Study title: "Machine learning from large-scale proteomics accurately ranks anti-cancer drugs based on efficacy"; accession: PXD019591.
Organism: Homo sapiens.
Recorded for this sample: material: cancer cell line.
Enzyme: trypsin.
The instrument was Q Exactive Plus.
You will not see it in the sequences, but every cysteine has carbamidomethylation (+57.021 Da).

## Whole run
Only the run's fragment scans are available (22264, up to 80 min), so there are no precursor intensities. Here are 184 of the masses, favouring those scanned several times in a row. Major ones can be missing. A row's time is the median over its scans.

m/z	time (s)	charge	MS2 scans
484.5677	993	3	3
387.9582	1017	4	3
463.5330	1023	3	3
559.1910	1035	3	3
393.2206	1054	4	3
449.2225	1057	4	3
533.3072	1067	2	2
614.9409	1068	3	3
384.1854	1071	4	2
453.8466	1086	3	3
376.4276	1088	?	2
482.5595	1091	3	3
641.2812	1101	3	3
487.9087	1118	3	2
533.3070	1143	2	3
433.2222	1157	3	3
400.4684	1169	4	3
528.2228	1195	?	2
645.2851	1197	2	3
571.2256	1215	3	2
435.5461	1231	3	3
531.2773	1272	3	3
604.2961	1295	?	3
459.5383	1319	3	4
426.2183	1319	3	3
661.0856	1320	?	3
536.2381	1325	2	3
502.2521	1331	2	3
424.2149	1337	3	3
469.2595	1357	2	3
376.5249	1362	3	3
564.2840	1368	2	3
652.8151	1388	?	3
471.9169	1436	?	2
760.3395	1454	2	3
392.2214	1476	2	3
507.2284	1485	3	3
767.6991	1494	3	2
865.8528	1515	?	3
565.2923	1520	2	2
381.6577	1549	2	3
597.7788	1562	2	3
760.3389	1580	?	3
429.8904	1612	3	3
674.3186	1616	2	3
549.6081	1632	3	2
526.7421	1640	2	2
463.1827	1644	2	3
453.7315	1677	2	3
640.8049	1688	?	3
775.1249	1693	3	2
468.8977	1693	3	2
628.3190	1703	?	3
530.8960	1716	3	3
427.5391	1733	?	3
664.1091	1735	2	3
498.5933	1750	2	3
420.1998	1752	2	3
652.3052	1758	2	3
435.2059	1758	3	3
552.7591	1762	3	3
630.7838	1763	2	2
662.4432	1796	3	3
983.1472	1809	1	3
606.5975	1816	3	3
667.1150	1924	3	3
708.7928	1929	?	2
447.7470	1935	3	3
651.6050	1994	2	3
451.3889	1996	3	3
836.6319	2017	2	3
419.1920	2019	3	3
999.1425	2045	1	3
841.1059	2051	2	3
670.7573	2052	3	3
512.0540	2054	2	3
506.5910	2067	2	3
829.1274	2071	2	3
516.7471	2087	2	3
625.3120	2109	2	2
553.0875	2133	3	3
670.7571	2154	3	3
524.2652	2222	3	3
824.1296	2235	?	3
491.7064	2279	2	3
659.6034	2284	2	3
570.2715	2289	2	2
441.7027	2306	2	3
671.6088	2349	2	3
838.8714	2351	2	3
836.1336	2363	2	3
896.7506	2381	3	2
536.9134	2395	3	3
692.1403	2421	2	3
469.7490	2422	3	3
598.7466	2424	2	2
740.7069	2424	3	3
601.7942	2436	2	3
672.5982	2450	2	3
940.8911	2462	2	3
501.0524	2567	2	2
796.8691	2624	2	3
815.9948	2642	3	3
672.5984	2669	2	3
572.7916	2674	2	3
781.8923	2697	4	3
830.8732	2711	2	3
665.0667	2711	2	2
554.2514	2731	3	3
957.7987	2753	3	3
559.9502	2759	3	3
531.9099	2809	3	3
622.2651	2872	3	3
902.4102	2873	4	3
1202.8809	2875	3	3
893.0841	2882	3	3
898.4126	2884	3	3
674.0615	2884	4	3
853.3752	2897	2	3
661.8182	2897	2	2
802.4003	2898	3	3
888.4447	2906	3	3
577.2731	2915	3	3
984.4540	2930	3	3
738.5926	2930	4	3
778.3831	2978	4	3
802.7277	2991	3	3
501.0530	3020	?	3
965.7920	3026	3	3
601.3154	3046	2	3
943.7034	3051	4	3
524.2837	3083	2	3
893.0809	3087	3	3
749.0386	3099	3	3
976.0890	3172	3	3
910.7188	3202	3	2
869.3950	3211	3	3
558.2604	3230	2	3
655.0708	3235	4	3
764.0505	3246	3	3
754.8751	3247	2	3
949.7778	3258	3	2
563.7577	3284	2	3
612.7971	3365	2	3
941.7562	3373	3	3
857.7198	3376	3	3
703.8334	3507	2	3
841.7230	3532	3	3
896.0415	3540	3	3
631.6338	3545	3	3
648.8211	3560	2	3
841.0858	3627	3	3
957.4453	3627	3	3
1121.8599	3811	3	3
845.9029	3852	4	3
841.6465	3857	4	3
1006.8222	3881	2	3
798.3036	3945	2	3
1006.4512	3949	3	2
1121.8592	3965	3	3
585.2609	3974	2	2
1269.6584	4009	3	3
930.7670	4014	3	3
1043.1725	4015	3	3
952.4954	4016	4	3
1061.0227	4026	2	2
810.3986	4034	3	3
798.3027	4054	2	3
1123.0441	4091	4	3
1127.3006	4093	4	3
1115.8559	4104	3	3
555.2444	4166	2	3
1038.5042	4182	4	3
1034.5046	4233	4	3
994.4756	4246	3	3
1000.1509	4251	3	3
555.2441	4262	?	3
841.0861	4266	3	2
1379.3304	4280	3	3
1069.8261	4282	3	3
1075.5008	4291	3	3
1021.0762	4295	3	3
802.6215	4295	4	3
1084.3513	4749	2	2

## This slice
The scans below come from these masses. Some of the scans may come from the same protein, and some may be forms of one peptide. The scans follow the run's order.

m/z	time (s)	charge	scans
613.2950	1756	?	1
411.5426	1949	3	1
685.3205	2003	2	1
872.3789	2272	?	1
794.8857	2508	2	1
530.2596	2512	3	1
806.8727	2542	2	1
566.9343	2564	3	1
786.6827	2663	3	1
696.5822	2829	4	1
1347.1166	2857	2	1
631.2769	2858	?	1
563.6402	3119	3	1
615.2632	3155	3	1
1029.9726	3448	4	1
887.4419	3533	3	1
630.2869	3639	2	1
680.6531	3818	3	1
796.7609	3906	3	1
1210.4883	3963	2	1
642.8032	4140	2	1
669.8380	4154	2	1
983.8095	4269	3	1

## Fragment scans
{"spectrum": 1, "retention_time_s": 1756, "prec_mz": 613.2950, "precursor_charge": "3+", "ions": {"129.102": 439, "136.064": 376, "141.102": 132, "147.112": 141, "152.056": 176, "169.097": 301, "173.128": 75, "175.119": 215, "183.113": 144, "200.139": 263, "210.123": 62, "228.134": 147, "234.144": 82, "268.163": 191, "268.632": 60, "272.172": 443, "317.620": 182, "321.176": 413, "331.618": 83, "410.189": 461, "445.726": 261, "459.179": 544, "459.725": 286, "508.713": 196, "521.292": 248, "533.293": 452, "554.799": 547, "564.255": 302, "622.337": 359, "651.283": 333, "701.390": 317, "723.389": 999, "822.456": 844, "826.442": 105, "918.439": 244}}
Ions assigned: 147.112 is y(1) +K, 234.144 is y(2) +S, 321.176 is y(3) +S, 521.292 is y(5) +TV, 622.337 is y(6) +T, 723.389 is y(7) +T, 822.456 is y(8) +V, 331.618 is b(5)²⁺, 459.179 is b(8)²⁺ +SPA, 508.713 is b(9)²⁺ +V, 129.102 is y(1)-H2O, 564.255 is b(5)-H3PO4, 651.283 is b(6)-H3PO4, 410.189 is b(8)-H3PO4²⁺, 918.439 is b(9)-H3PO4, 459.725 is b(9)-H3PO4²⁺, 141.102 is int PA-CO, 169.097 is int PA, 268.163 is int PAV
Possible identities: {"KS[+79.9663]DNHSPAVVTTTVSSK": "likely, 80%", "KSDNHS[+79.9663]PAVVTTTVSSK": "long shot, 15%"}
Positional isomers that this scan does not fully resolve.
Source protein: Ankyrin repeat domain-containing protein 17 (ANKRD17, O75179)

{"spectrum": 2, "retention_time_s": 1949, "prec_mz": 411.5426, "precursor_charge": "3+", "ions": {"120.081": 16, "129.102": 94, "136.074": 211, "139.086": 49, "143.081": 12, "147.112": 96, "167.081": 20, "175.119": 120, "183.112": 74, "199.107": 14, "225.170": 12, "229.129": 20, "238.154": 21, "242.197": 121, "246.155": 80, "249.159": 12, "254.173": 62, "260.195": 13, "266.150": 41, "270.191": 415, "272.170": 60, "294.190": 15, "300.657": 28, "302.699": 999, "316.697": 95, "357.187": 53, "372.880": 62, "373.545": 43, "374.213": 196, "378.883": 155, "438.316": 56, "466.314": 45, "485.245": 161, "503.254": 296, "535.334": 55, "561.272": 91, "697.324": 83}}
Ions assigned: 175.119 is y(1) +R, 246.155 is y(2) +A, 374.213 is y(3) +Q, 503.254 is y(4) +E, 300.657 is y(5)²⁺ +P, 270.191 is b(2) +RI, 466.314 is b(4) +PV, 229.129 is y(2)-NH3, 357.187 is y(3)-NH3, 485.245 is y(4)-H2O, 535.334 is b(5)-H3PO4, 316.697 is b(6)-H3PO4²⁺, 242.197 is a(2), 438.316 is a(4), 378.883 is precursor-H3PO4³⁺
Possible identities: {"RIPVS[+79.9663]PEQAR": "near certain, 99%"}
Source protein: Actin-related protein 8 (ACTR8, Q9H981)

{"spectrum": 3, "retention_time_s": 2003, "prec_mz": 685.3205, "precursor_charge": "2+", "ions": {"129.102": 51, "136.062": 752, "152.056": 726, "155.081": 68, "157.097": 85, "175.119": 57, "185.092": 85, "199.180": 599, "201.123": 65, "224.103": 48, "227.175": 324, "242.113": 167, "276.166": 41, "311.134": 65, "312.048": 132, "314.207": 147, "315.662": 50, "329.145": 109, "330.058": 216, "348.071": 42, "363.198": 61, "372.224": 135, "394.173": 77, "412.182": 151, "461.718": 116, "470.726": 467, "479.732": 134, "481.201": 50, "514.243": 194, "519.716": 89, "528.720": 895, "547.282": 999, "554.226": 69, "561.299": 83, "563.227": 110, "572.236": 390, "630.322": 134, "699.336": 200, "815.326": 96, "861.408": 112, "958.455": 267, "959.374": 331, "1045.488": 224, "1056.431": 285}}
Ions assigned: 175.119 is y(1) +R, 276.166 is y(2) +T, 363.198 is y(3) +S, 547.282 is y(5) +PS, 815.326 is y(7) +ST[+79.9663], 959.374 is y(9) +GS, 1056.431 is y(10) +P, 528.720 is y(10)²⁺, 572.236 is y(11)²⁺ +S, 227.175 is b(2) +II, 314.207 is b(3) +S, 630.322 is y(6)-H3PO4, 315.662 is y(6)-H3PO4²⁺, 861.408 is y(9)-H3PO4, 958.455 is y(10)-H3PO4, 479.732 is y(10)-H3PO4²⁺, 519.716 is y(10)-H2O²⁺, 1045.488 is y(11)-H3PO4, 563.227 is y(11)-H2O²⁺, 199.180 is a(2), 155.081 is int PG, 157.097 is int SP-CO, 185.092 is int SP, 201.123 is int IS, 224.103 is int SPG-H2O, 242.113 is int SPG, 329.145 is int SPGS
Possible identities: {"IISPGSST[+79.9663]PSSTR": "very likely, 95%"}
Source protein: Regulation of nuclear pre-mRNA domain-containing protein 2 (RPRD2, Q5VT52)

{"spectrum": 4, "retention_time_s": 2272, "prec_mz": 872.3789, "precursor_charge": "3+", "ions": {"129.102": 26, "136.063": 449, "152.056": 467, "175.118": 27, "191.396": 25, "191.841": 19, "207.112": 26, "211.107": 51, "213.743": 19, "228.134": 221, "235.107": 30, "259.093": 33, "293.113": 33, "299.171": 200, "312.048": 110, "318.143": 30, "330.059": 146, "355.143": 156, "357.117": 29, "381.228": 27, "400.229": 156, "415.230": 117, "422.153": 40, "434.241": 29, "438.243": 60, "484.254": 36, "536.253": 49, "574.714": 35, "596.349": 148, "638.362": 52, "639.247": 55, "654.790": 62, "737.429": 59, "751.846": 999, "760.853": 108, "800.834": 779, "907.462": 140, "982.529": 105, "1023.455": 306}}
Ions assigned: 381.228 is y(3) +PHK, 438.243 is y(4) +G, 638.362 is y(6) +TV, 737.429 is y(7) +V, 982.529 is y(10) +SSA, 639.247 is b(10)²⁺, 129.102 is y(1)-H2O
Possible identities: {"QSRPCM[+15.9949]EENELY[+79.9663]SSAVTVGPHK": "toss-up, 60%", "QS[+79.9663]RPCM[+15.9949]EENELYSSAVTVGPHK": "long shot, 15%", "QSRPCM[+15.9949]EENELYS[+79.9663]SAVTVGPHK": "long shot, 10%", "QSRPCM[+15.9949]EENELYSS[+79.9663]AVTVGPHK": "long shot, 5%"}
Positional isomers that this scan does not fully resolve.
Source protein: Docking protein 2 (DOK2, O60496)

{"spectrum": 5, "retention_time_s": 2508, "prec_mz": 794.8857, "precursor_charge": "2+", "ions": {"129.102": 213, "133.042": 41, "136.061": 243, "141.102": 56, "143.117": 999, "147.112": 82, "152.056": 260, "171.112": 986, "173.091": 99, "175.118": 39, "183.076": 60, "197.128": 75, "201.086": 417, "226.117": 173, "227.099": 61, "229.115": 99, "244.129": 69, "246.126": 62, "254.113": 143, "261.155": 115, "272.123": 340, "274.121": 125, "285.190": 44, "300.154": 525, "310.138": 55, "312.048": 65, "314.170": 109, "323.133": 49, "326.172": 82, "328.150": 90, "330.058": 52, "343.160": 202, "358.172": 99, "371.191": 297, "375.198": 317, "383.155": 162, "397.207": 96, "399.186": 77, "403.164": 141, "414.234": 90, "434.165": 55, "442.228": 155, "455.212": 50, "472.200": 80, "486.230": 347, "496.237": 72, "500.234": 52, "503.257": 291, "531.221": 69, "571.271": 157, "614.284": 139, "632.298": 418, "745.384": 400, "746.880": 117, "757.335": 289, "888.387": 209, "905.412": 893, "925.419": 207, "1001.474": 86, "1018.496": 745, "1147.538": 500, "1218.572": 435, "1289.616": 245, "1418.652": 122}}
Ions assigned: 147.112 is y(1) +K, 261.155 is y(2) +N, 375.198 is y(3) +N, 503.257 is y(4) +Q, 632.298 is y(5) +E, 745.384 is y(6) +L, 905.412 is y(7) +C, 1018.496 is y(8) +L, 1147.538 is y(9) +E, 1218.572 is y(10) +A, 1289.616 is y(11) +A, 1418.652 is y(12) +E, 171.112 is b(2) +AV, 300.154 is b(3) +E, 371.191 is b(4) +A, 442.228 is b(5) +A, 571.271 is b(6) +E, 129.102 is y(1)-H2O, 244.129 is y(2)-NH3, 358.172 is y(3)-NH3, 486.230 is y(4)-NH3, 614.284 is y(5)-H2O, 888.387 is y(7)-NH3, 1001.474 is y(8)-NH3, 143.117 is a(2), 414.234 is a(5), 173.091 is int EA-CO, 183.076 is int EA-H2O, 201.086 is int EA, 246.126 is int LC-CO, 254.113 is int EAA-H2O, 272.123 is int EAA, 274.121 is int LC, 314.170 is int AEL, 403.164 is int ELC, 531.221 is int CLEQ, 133.042 is Imm-C(cam)
Possible identities: {"AVEAAELCLEQNNK": "near certain, 99%"}
Source protein: Uroporphyrinogen-III synthase (Mgu, P10746)

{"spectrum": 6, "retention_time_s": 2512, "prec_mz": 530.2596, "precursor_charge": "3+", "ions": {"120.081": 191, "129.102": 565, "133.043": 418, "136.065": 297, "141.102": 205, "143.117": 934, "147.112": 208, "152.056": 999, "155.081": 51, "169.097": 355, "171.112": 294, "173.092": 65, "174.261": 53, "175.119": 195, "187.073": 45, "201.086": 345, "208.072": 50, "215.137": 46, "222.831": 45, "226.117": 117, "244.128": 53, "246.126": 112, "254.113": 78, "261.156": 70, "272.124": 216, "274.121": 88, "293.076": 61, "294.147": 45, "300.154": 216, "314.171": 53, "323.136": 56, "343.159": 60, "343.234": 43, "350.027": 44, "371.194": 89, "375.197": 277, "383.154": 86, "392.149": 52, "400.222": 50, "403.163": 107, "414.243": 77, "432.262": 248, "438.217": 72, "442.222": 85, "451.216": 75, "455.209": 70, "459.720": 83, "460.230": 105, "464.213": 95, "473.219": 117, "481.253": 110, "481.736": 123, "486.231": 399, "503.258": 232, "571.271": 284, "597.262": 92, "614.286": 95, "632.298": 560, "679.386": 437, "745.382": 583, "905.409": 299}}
The same neutral mass as scan 5, in a different charge state and at about the same time. The peaks in common include scan 5's b(6), y(1), y(2), y(3), y(4), y(5), y(6) and y(7).
Ions assigned: 147.112 is y(1) +K, 261.156 is y(2) +N, 375.197 is y(3) +N, 503.258 is y(4) +Q, 632.298 is y(5) +E, 745.382 is y(6) +L, 905.409 is y(7) +C, 171.112 is b(2) +AV, 300.154 is b(3) +E, 371.194 is b(4) +A, 571.271 is b(6) +AE, 129.102 is y(1)-H2O, 244.128 is y(2)-NH3, 486.231 is y(4)-NH3, 614.286 is y(5)-H2O, 143.117 is a(2), 173.092 is int EA-CO, 201.086 is int EA, 246.126 is int LC-CO, 254.113 is int EAA-H2O, 272.124 is int EAA, 274.121 is int LC, 314.171 is int AEL, 403.163 is int ELC, 133.043 is Imm-C(cam)
Possible identities: {"AVEAAELCLEQNNK": "near certain, 99%"}
Source protein: Uroporphyrinogen-III synthase (Mgu, P10746)

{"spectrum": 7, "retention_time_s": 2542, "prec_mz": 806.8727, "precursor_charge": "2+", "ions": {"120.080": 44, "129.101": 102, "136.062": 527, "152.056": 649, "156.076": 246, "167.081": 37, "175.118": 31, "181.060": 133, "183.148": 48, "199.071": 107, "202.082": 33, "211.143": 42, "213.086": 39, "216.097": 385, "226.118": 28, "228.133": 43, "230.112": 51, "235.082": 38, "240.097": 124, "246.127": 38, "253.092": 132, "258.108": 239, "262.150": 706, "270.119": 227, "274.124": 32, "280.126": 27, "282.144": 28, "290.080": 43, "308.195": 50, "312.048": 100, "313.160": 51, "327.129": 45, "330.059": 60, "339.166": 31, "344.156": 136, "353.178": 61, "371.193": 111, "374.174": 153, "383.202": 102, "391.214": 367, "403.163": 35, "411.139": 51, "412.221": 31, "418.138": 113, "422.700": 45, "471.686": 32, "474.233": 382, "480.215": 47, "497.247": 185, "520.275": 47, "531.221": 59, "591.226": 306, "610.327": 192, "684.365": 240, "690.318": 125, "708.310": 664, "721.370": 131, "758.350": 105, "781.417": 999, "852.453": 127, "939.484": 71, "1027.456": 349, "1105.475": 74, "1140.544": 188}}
Ions assigned: 156.076 is y(1) +H, 270.119 is y(2) +N, 383.202 is y(3) +I, 497.247 is y(4) +N, 610.327 is y(5) +L, 1027.456 is y(8) +CEQ, 1140.544 is y(9) +I, 216.097 is b(2) +SQ, 344.156 is b(3) +Q, 253.092 is y(2)-NH3, 480.215 is y(4)-NH3, 690.318 is y(11)-H2O²⁺, 199.071 is b(2)-NH3, 327.129 is b(3)-NH3, 371.193 is int QEI, 403.163 is int EIC, 418.138 is int CEQ, 531.221 is int QEIC
Possible identities: {"SQQEICEQLNINH": "near certain, 99%"}
Source protein: Ubiquitin conjugation factor E4 A (UBE4A, Q14139)

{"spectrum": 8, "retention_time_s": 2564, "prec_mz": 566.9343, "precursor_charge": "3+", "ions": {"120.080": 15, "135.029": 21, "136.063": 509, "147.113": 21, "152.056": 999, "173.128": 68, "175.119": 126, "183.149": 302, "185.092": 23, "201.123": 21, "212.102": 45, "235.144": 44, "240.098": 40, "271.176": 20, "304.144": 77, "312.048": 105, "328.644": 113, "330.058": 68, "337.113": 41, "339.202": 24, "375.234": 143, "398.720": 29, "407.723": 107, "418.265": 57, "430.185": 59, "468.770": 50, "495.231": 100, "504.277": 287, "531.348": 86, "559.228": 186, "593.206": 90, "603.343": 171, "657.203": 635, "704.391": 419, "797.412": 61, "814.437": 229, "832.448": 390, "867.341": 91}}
Ions assigned: 175.119 is y(1) +R, 375.234 is y(3) +SI, 504.277 is y(4) +E, 603.343 is y(5) +V, 704.391 is y(6) +T, 832.448 is y(7) +Q, 304.144 is b(2) +RM[+15.9949], 657.203 is b(5) +S[+79.9663]GE, 867.341 is b(7) +PI, 271.176 is y(2)-NH3, 814.437 is y(7)-H2O, 407.723 is y(7)-H2O²⁺, 430.185 is b(4)-H3PO4, 559.228 is b(5)-H3PO4, 593.206 is b(5)-CH4SO, 328.644 is b(6)-H3PO4²⁺, 173.128 is int TV-CO, 201.123 is int TV, 339.202 is int PIQ
Possible identities: {"RM[+15.9949]S[+79.9663]GEPIQTVESIR": "near certain, 99%"}
Source protein: Regulation of nuclear pre-mRNA domain-containing protein 2 (RPRD2, Q5VT52)

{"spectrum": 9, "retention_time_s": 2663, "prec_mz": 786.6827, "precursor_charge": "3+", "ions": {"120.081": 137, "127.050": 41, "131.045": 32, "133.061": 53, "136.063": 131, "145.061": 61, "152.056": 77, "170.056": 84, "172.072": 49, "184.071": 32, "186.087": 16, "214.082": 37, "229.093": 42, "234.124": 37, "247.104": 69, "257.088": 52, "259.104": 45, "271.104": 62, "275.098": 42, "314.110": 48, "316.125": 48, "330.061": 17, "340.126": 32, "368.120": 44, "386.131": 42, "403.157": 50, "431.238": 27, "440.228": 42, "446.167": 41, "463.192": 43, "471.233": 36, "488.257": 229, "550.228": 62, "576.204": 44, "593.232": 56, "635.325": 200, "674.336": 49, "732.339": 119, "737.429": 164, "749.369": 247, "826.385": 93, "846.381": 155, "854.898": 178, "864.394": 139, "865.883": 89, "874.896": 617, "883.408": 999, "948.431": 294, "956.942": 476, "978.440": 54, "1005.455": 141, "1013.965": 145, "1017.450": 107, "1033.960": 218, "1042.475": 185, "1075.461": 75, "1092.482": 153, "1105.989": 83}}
Ions assigned: no assignments
Possible identities: not identified

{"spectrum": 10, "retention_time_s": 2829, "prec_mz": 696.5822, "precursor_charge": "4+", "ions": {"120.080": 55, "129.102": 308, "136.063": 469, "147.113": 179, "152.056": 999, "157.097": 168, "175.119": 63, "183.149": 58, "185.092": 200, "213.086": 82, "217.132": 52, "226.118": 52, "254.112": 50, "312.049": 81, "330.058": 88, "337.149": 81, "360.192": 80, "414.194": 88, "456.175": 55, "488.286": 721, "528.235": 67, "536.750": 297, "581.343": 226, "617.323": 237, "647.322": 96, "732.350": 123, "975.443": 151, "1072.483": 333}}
Ions assigned: 147.113 is y(1) +K, 488.286 is y(4) +PPF, 617.323 is y(5) +E, 732.350 is y(6) +D, 975.443 is y(8) +DQ, 1072.483 is y(9) +P, 536.750 is y(9)²⁺, 185.092 is b(2) +SP, 129.102 is y(1)-H2O, 528.235 is y(9)-NH3²⁺, 157.097 is a(2), 213.086 is int PD, 456.175 is int PDQD, 120.080 is Imm-F
Possible identities: {"SPTS[+79.9663]PSHLTHFKPLTPDQDEPPFK": "toss-up, 50%", "SPTSPSHLTHFKPLT[+79.9663]PDQDEPPFK": "long shot, 15%", "SPTSPS[+79.9663]HLTHFKPLTPDQDEPPFK": "long shot, 10%", "SPT[+79.9663]SPSHLTHFKPLTPDQDEPPFK": "long shot, 5%"}
Positional isomers that this scan does not fully resolve.
Source protein: 1-phosphatidylinositol 3-phosphate 5-kinase (PIKFYVE, Q9Y2I7), if the peptide is right

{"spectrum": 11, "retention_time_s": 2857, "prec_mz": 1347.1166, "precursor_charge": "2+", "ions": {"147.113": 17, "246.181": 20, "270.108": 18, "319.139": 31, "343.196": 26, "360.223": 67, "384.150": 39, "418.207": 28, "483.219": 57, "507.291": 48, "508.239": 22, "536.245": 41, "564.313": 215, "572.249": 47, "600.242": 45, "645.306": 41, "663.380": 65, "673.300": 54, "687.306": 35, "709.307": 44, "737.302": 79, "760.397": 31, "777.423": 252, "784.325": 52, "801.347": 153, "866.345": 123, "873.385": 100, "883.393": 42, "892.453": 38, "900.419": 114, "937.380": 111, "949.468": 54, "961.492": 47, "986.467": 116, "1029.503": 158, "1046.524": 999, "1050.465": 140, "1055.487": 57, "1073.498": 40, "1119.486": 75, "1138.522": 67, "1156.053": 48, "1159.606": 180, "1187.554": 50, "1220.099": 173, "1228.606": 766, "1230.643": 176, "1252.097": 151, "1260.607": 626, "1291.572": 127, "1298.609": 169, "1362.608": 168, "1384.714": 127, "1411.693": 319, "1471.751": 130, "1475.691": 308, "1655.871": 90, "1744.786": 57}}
Ions assigned: 147.113 is y(1) +K, 246.181 is y(2) +V, 360.223 is y(4) +GG, 507.291 is y(5) +F, 1050.465 is b(17)²⁺, 343.196 is y(4)-NH3
Possible identities: {"LMYEHNLQRTACNM[+15.9949]TYGSFGGVK": "likely, 70%", "LM[+15.9949]YEHNLQRTACNMTYGSFGGVK": "long shot, 20%"}
Positional isomers that this scan does not fully resolve.
Source protein: Protein PTHB1 (BBS9, Q3SYG4)

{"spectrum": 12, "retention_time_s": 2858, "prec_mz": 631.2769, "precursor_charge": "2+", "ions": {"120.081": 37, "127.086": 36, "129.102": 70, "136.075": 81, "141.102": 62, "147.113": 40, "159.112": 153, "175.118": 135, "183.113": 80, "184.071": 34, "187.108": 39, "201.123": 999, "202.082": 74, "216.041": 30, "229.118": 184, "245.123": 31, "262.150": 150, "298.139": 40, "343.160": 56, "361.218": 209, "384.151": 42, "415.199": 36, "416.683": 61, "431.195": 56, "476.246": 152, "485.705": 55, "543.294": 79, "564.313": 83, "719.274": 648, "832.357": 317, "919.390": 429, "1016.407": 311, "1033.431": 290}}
Ions assigned: 175.118 is y(1) +R, 262.150 is y(2) +S, 361.218 is y(3) +V, 476.246 is y(4) +D, 719.274 is y(5) +Y[+79.9663], 832.357 is y(6) +L, 416.683 is y(6)²⁺, 919.390 is y(7) +S, 1033.431 is y(8) +N, 229.118 is b(2) +DI, 343.160 is b(3) +N, 245.123 is y(2)-NH3, 1016.407 is y(8)-NH3, 201.123 is a(2), 159.112 is int VS-CO, 184.071 is int NS-H2O, 187.108 is int VS, 202.082 is int NS, 136.075 is Imm-Y, 216.041 is Imm-Y(ph)
Possible identities: {"DINSLY[+79.9663]DVSR": "near certain, 99%"}
Source protein: 1-phosphatidylinositol 4,5-bisphosphate phosphodiesterase gamma-2 (PLCG2, P16885)

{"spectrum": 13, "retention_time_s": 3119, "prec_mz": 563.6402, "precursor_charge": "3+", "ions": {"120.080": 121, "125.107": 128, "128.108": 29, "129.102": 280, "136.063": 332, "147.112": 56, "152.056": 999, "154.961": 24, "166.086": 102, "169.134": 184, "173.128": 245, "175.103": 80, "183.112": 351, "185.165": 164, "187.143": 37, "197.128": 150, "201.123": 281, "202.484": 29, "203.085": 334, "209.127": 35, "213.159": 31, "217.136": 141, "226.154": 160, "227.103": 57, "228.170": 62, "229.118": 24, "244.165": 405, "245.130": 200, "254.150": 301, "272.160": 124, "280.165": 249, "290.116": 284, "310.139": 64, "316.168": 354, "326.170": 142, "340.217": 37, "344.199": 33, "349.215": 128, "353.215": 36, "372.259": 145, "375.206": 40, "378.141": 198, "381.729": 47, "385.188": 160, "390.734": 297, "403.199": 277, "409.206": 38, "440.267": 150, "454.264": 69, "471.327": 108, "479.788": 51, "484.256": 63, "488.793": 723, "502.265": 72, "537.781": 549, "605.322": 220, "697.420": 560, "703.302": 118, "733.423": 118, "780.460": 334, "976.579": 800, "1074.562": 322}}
Ions assigned: 147.112 is y(1) +K, 244.165 is y(2) +P, 372.259 is y(3) +K, 471.327 is y(4) +V, 697.420 is y(6) +PE, 349.215 is y(6)²⁺, 1074.562 is y(9) +PVT[+79.9663], 537.781 is y(9)²⁺, 201.123 is b(2) +LS, 272.160 is b(3) +A, 403.199 is b(4) +M, 129.102 is y(1)-H2O, 226.154 is y(2)-H2O, 780.460 is y(7)-H3PO4, 390.734 is y(7)-H3PO4²⁺, 440.267 is y(8)-H3PO4²⁺, 976.579 is y(9)-H3PO4, 488.793 is y(9)-H3PO4²⁺, 183.112 is b(2)-H2O, 254.150 is b(3)-H2O, 385.188 is b(4)-H2O, 173.128 is a(2), 375.206 is a(4), 169.134 is int VP-CO, 185.165 is int LV-CO, 197.128 is int VP, 203.085 is int AM, 213.159 is int LV, 217.136 is int ML-CO, 227.103 is int PE, 228.170 is int VK, 229.118 is int EV, 245.130 is int ML, 290.116 is int SAM, 316.168 is int AML, 326.170 is int PEV, 344.199 is int MLV, 378.141 is int PVT[+79.9663], 454.264 is int PEVK, 703.302 is int PVT[+79.9663]PEV
Possible identities: {"LSAMLVPVT[+79.9663]PEVKPK": "near certain, 98%"}
Source protein: High mobility group nucleosome-binding domain-containing protein 5 (HMGN5, P82970)

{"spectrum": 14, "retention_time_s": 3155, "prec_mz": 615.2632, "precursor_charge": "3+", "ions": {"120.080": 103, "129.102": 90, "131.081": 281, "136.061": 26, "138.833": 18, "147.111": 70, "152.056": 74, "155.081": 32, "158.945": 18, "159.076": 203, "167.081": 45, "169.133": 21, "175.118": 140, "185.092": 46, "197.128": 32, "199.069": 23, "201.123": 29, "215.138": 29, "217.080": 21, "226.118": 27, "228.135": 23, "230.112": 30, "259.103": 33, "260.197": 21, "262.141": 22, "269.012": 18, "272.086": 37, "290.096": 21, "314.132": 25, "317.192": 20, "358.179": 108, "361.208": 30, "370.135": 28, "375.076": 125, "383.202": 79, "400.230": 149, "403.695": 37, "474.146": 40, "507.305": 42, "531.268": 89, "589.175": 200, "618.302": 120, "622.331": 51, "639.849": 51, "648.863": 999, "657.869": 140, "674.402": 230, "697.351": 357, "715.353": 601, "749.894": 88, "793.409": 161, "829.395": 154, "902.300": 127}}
Ions assigned: 175.118 is y(1) +R, 400.230 is y(3) +PQ, 531.268 is y(4) +M, 618.302 is y(5) +S, 715.353 is y(6) +P, 358.179 is y(6)²⁺, 829.395 is y(7) +N, 375.076 is b(2) +MY[+79.9663], 474.146 is b(3) +V, 589.175 is b(4) +D, 902.300 is b(7) +PSE, 383.202 is y(3)-NH3, 697.351 is y(6)-H2O, 167.081 is int PS-H2O, 185.092 is int PS, 199.069 is int SE-H2O, 217.080 is int SE, 226.118 is int PQ, 228.135 is int IN, 314.132 is int PSE
Possible identities: {"MY[+79.9663]VDPSEINPSMPQR": "near certain, 99%"}
Source protein: 1-phosphatidylinositol 4,5-bisphosphate phosphodiesterase gamma-2 (PLCG2, P16885)

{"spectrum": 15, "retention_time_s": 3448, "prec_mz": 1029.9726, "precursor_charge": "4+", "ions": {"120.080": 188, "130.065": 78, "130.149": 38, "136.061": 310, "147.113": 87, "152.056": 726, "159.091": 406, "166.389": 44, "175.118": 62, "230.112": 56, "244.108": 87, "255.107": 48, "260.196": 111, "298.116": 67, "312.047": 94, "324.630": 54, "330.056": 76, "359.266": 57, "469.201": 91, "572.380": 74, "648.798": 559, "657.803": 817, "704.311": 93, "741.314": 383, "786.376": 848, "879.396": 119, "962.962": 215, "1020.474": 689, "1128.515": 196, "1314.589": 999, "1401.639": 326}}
Ions assigned: 147.113 is y(1) +K, 260.196 is y(2) +L, 359.266 is y(3) +V, 572.380 is y(5) +NV, 1314.589 is y(11), 657.803 is y(11)²⁺, 741.314 is b(7), 786.376 is b(15)²⁺, 962.962 is b(19)²⁺, 1020.474 is b(20)²⁺ +D, 648.798 is y(11)-H2O²⁺, 1128.515 is b(22)-H2O²⁺, 244.108 is int GW, 469.201 is int PAGQD, 120.080 is Imm-F, 159.091 is Imm-W
Possible identities: {"[-17.0265]-QATADRDPAGLQHVQPAGQDFSASGWQPGTEY[+79.9663]DNVVLK": "toss-up, 50%", "[-17.0265]-QATADRDPAGLQHVQPAGQDFSASGWQPGT[+79.9663]EYDNVVLK": "long shot, 5%"}
Positional isomers that this scan does not fully resolve.
Source protein: Docking protein 2 (DOK2, O60496), if the peptide is right

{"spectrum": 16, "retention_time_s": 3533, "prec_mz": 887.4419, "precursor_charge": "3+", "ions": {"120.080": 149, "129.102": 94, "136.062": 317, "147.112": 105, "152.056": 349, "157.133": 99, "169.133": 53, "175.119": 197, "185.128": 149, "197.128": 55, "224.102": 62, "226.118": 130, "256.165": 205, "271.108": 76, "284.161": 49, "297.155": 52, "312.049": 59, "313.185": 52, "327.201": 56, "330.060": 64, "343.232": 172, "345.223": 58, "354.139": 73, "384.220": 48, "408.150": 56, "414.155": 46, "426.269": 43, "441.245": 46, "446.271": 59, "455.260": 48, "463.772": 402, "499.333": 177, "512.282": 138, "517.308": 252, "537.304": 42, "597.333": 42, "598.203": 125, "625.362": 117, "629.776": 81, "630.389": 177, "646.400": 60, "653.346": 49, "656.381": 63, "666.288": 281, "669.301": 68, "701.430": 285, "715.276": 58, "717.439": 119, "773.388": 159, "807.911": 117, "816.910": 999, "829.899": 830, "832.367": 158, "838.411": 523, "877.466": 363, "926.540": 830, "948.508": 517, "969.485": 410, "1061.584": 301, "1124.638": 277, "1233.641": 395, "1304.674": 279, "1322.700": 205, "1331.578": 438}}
Ions assigned: 175.119 is y(1) +R, 345.223 is y(3) +GI, 446.271 is y(4) +T, 517.308 is y(5) +A, 630.389 is y(6) +L, 701.430 is y(7) +A, 926.540 is y(9) +PQ, 463.772 is y(9)²⁺, 1124.638 is y(11) +PT, 185.128 is b(2) +AL, 256.165 is b(3) +A, 327.201 is b(4) +A, 455.260 is b(5) +Q, 512.282 is b(6) +G, 625.362 is b(7) +L, 597.333 is y(12)-H3PO4²⁺, 1322.700 is y(13)-H3PO4, 969.485 is y(19)-H3PO4²⁺, 157.133 is a(2), 284.161 is int PVS, 297.155 is int PQA, 313.185 is int QAL, 384.220 is int LAAQ
Possible identities: {"ALAAQGLPVSCTAES[+79.9663]PTPQALATGIR": "near certain, 98%"}
Source protein: Uroporphyrinogen-III synthase (Mgu, P10746)

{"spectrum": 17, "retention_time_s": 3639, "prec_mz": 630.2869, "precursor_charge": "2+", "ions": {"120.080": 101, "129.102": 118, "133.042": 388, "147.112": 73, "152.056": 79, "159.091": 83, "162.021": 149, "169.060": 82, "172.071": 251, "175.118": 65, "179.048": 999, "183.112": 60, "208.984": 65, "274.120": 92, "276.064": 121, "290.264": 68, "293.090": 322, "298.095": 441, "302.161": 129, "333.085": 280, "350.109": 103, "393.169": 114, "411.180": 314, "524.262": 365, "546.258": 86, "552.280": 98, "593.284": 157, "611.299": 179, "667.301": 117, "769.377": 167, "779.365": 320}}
Ions assigned: 179.048 is y(1) +C, 293.090 is y(2) +N, 350.109 is y(3) +G, 298.095 is b(2) +HC, 411.180 is b(3) +I, 524.262 is b(4) +L, 611.299 is b(5) +S, 276.064 is y(2)-NH3, 333.085 is y(3)-NH3, 393.169 is b(3)-H2O, 593.284 is b(5)-H2O, 779.365 is b(6)-H2O, 172.071 is int GN, 274.120 is int CI, 133.042 is Imm-C(cam), 159.091 is Imm-W
Possible identities: {"HCILSWLGNC": "near certain, 99%"}
Source protein: Ubiquitin conjugation factor E4 A (UBE4A, Q14139)

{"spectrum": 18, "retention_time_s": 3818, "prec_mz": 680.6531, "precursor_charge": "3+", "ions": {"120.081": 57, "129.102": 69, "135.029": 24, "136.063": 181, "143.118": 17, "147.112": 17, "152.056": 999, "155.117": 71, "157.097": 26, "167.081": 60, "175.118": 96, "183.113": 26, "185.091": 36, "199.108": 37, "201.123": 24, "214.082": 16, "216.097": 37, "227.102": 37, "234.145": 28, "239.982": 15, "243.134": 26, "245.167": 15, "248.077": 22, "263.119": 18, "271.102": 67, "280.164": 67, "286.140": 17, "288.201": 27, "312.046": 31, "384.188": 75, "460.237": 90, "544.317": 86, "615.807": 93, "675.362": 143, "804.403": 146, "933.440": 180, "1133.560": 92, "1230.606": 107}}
Ions assigned: 175.118 is y(1) +R, 288.201 is y(2) +L, 544.317 is y(4) +QQ, 675.362 is y(5) +M, 804.403 is y(6) +E, 933.440 is y(7) +E, 1133.560 is y(9) +SL, 1230.606 is y(10) +P, 615.807 is y(10)²⁺, 271.102 is b(3)-H3PO4, 384.188 is b(4)-H3PO4
Possible identities: {"S[+79.9663]NSISQIPSLEEMQQLR": "toss-up, 45%", "SNS[+79.9663]ISQIPSLEEMQQLR": "long shot, 35%", "SNSIS[+79.9663]QIPSLEEMQQLR": "long shot, 15%"}
Positional isomers that this scan does not fully resolve.
Source protein: TGF-beta-activated kinase 1 and MAP3K7-binding protein 2 (TAB2, Q9NYJ8)

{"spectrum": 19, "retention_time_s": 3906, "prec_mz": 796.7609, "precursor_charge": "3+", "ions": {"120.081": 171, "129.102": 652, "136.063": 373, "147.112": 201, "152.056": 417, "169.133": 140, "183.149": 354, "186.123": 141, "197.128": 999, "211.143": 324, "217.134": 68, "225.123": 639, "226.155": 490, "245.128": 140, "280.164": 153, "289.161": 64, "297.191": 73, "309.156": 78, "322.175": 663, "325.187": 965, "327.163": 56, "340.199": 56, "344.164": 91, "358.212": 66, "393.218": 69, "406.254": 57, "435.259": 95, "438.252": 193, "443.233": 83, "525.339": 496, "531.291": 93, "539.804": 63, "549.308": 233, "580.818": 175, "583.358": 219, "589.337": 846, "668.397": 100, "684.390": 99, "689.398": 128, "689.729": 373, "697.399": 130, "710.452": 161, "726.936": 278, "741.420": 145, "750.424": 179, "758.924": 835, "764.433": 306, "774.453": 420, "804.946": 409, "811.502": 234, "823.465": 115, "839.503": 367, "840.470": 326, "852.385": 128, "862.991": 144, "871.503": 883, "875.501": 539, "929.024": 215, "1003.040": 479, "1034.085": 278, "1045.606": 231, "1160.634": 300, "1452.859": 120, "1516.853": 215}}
Ions assigned: 147.112 is y(1) +K, 393.218 is y(3) +M[+15.9949]V, 589.337 is y(5) +PV, 774.453 is y(7) +GK, 875.501 is y(8) +T, 438.252 is y(8)²⁺, 1045.606 is y(10) +GL, 1516.853 is y(14), 758.924 is y(14)²⁺, 871.503 is y(16)²⁺ +PK, 689.398 is y(19)³⁺ +PLN, 129.102 is y(1)-H2O, 525.339 is y(5)-CH4SO, 710.452 is y(7)-CH4SO, 811.502 is y(8)-CH4SO, 406.254 is y(8)-CH4SO²⁺, 1452.859 is y(14)-CH4SO, 726.936 is y(14)-CH4SO²⁺, 750.424 is y(14)-NH3²⁺, 839.503 is y(16)-CH4SO²⁺, 862.991 is y(16)-NH3²⁺, 225.123 is b(2)-H3PO4, 322.175 is b(3)-H3PO4, 435.259 is b(4)-H3PO4, 325.187 is int PLN, 340.199 is int NPK, 344.164 is int PVM[+15.9949], 358.212 is int PFL, 443.233 is int PVM[+15.9949]V, 583.358 is int PKPFL, 697.399 is int PKPFLN, 120.081 is Imm-F
Possible identities: {"[+42.0106]-S[+79.9663]LPLNPKPFLNGLTGKPVM[+15.9949]VK": "near certain, 99%"}
Source protein: Small nuclear ribonucleoprotein F (SNRPF, P62306)

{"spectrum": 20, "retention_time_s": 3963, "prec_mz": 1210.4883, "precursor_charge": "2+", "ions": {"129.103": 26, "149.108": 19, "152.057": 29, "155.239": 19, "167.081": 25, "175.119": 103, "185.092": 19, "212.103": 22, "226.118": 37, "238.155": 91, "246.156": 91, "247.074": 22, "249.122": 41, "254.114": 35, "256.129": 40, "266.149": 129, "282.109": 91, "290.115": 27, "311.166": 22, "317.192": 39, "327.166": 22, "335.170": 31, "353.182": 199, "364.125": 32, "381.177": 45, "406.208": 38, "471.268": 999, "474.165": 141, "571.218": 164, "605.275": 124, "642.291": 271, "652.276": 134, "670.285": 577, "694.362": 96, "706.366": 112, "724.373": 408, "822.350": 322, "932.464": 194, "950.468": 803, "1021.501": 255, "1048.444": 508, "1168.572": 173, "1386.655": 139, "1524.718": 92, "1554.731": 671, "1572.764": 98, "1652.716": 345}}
Ions assigned: 175.119 is y(1) +R, 246.156 is y(2) +A, 317.192 is y(3) +A, 471.268 is y(5) +PG, 822.350 is y(8) +PSS[+79.9663], 1048.444 is y(10) +PE, 1652.716 is y(16), 290.115 is b(3) +SAM, 724.373 is y(8)-H3PO4, 950.468 is y(10)-H3PO4, 1021.501 is y(11)-H3PO4, 1168.572 is y(12)-H3PO4, 1386.655 is y(14)-H3PO4, 1554.731 is y(16)-H3PO4, 474.165 is b(5)-H3PO4, 571.218 is b(6)-H3PO4, 670.285 is b(7)-H3PO4, 167.081 is int PS-H2O, 185.092 is int PS, 226.118 is int PGA, 247.074 is int MD, 256.129 is int PAS, 364.125 is int S[+79.9663]PV, 605.275 is int PASMFA
Possible identities: {"SAMDS[+79.9663]PVPASMFAPEPSS[+79.9663]PGAAR": "very likely, 85%", "SAMDS[+79.9663]PVPASMFAPEPS[+79.9663]SPGAAR": "long shot, 10%"}
Positional isomers that this scan does not fully resolve.
Source protein: GTP-binding protein 1 (GTPBP1, O00178)

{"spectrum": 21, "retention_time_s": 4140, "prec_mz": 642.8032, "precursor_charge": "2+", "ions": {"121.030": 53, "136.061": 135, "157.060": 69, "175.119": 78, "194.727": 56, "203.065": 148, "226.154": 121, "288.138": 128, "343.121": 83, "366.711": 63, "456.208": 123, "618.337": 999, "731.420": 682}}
Ions assigned: 175.119 is y(1) +R, 618.337 is y(5), 731.420 is y(6) +L, 203.065 is b(2) +SD, 343.121 is b(4)-H3PO4, 456.208 is b(5)-H3PO4
Possible identities: {"SDAS[+79.9663]LLGSLWR": "very likely, 95%"}
Source protein: RecQ-like DNA helicase BLM (BLM, P54132)

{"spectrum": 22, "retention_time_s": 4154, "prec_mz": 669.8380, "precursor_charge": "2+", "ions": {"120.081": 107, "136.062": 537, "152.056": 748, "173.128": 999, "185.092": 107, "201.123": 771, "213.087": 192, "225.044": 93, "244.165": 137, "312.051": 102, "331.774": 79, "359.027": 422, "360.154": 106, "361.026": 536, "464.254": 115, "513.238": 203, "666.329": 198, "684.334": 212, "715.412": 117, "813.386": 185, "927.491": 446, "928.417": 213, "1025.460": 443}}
Ions assigned: 244.165 is y(2) +PK, 666.329 is y(5) +LQT[+79.9663], 813.386 is y(6) +F, 928.417 is y(7) +D, 1025.460 is y(8) +P, 513.238 is y(8)²⁺, 201.123 is b(2) +SL, 715.412 is y(6)-H3PO4, 927.491 is y(8)-H3PO4, 464.254 is y(8)-H3PO4²⁺, 173.128 is a(2), 185.092 is int PD-CO, 213.087 is int PD, 360.154 is int PDF, 120.081 is Imm-F
Possible identities: {"SLLPDFLQT[+79.9663]PK": "near certain, 99%"}
Source protein: RecQ-like DNA helicase BLM (BLM, P54132)

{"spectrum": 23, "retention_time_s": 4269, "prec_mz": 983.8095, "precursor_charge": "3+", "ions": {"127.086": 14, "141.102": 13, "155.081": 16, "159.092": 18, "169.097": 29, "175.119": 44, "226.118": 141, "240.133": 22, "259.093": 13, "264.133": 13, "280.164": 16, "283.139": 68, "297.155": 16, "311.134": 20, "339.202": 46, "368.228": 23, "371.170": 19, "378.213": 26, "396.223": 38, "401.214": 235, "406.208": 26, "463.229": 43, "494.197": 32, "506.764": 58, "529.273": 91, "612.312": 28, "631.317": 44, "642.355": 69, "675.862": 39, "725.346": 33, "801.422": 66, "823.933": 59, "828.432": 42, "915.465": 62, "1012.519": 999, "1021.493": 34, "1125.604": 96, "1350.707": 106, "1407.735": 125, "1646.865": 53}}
Ions assigned: 175.119 is y(1) +R, 401.214 is y(3) +PE, 529.273 is y(4) +Q, 642.355 is y(5) +L, 828.432 is y(6) +W, 915.465 is y(7) +S, 1012.519 is y(8) +P, 506.764 is y(8)²⁺, 1125.604 is y(9) +L, 1350.707 is y(11) +PQ, 675.862 is y(11)²⁺, 1407.735 is y(12) +G, 1646.865 is y(15) +PAA, 823.933 is y(15)²⁺, 406.208 is y(6)-NH3²⁺, 311.134 is b(4)-H3PO4, 127.086 is int GP-CO, 141.102 is int PA-CO, 155.081 is int GP, 169.097 is int PA, 226.118 is int PQ, 240.133 is int PAA, 259.093 is int EE, 283.139 is int GPQ, 297.155 is int PAAG, 339.202 is int PQL, 371.170 is int PSW, 396.223 is int GPQL, 612.312 is int PSWLQ, 159.092 is Imm-W
Possible identities: {"GSS[+79.9663]PLGPAGLGAEEPAAGPQLPSWLQPER": "likely, 70%", "GS[+79.9663]SPLGPAGLGAEEPAAGPQLPSWLQPER": "long shot, 15%"}
Positional isomers that this scan does not fully resolve.
Source protein: Protein Mis18-beta (OIP5, O43482)

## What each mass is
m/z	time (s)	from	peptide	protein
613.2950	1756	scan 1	KS[+79.9663]DNHSPAVVTTTVSSK (site uncertain)	ANKRD17
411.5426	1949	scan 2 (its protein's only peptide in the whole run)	RIPVS[+79.9663]PEQAR	ACTR8 (rests on one peptide)
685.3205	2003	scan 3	IISPGSST[+79.9663]PSSTR	RPRD2
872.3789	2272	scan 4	QSRPCM[+15.9949]EENELY[+79.9663]SSAVTVGPHK (site uncertain)	DOK2
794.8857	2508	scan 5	AVEAAELCLEQNNK	Mgu
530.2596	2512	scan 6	AVEAAELCLEQNNK	Mgu
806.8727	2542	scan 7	SQQEICEQLNINH	UBE4A
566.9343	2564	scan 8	RM[+15.9949]S[+79.9663]GEPIQTVESIR	RPRD2
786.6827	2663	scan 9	unassigned	-
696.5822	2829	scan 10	SPTS[+79.9663]PSHLTHFKPLTPDQDEPPFK (only a guess)	PIKFYVE, if the peptide is right
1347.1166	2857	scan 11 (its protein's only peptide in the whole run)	LMYEHNLQRTACNM[+15.9949]TYGSFGGVK (site uncertain)	BBS9 (rests on one peptide)
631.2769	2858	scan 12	DINSLY[+79.9663]DVSR	PLCG2
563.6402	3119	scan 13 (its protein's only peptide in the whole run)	LSAMLVPVT[+79.9663]PEVKPK	HMGN5 (rests on one peptide)
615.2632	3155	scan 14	MY[+79.9663]VDPSEINPSMPQR	PLCG2
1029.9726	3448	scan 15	[-17.0265]-QATADRDPAGLQHVQPAGQDFSASGWQPGTEY[+79.9663]DNVVLK (uncertain)	DOK2, if the peptide is right
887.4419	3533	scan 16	ALAAQGLPVSCTAES[+79.9663]PTPQALATGIR	Mgu
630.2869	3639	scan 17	HCILSWLGNC	UBE4A
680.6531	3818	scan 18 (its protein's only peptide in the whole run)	S[+79.9663]NSISQIPSLEEMQQLR (site uncertain)	TAB2 (rests on one peptide)
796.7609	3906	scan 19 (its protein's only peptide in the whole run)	[+42.0106]-S[+79.9663]LPLNPKPFLNGLTGKPVM[+15.9949]VK	SNRPF (rests on one peptide)
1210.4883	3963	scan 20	SAMDS[+79.9663]PVPASMFAPEPSS[+79.9663]PGAAR (site uncertain)	GTPBP1
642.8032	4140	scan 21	SDAS[+79.9663]LLGSLWR	BLM
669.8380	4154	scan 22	SLLPDFLQT[+79.9663]PK	BLM
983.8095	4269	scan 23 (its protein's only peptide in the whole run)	GSS[+79.9663]PLGPAGLGAEEPAAGPQLPSWLQPER (site uncertain)	OIP5 (rests on one peptide)

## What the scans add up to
- Scans 3 and 8: 2 peptides of Regulation of nuclear pre-mRNA domain-containing protein 2 (RPRD2, Q5VT52). These scans cover residues 756-768 and 1097-1110 of its 1461 residues.
- Scans 5, 6 and 16: 2 peptides of Uroporphyrinogen-III synthase (Mgu, P10746). These scans cover residues 66-79 and 231-256 of its 265 residues.
- Scans 7 and 17: 2 peptides of Ubiquitin conjugation factor E4 A (UBE4A, Q14139). These scans cover residues 74-86 and 397-406 of its 1066 residues.
- Scans 12 and 14: 2 peptides of 1-phosphatidylinositol 4,5-bisphosphate phosphodiesterase gamma-2 (PLCG2, P16885). These scans cover residues 748-772 of its 1265 residues.
- Scans 21 and 22: 2 peptides of RecQ-like DNA helicase BLM (BLM, P54132). These scans cover residues 106-116 and 419-429 of its 1417 residues.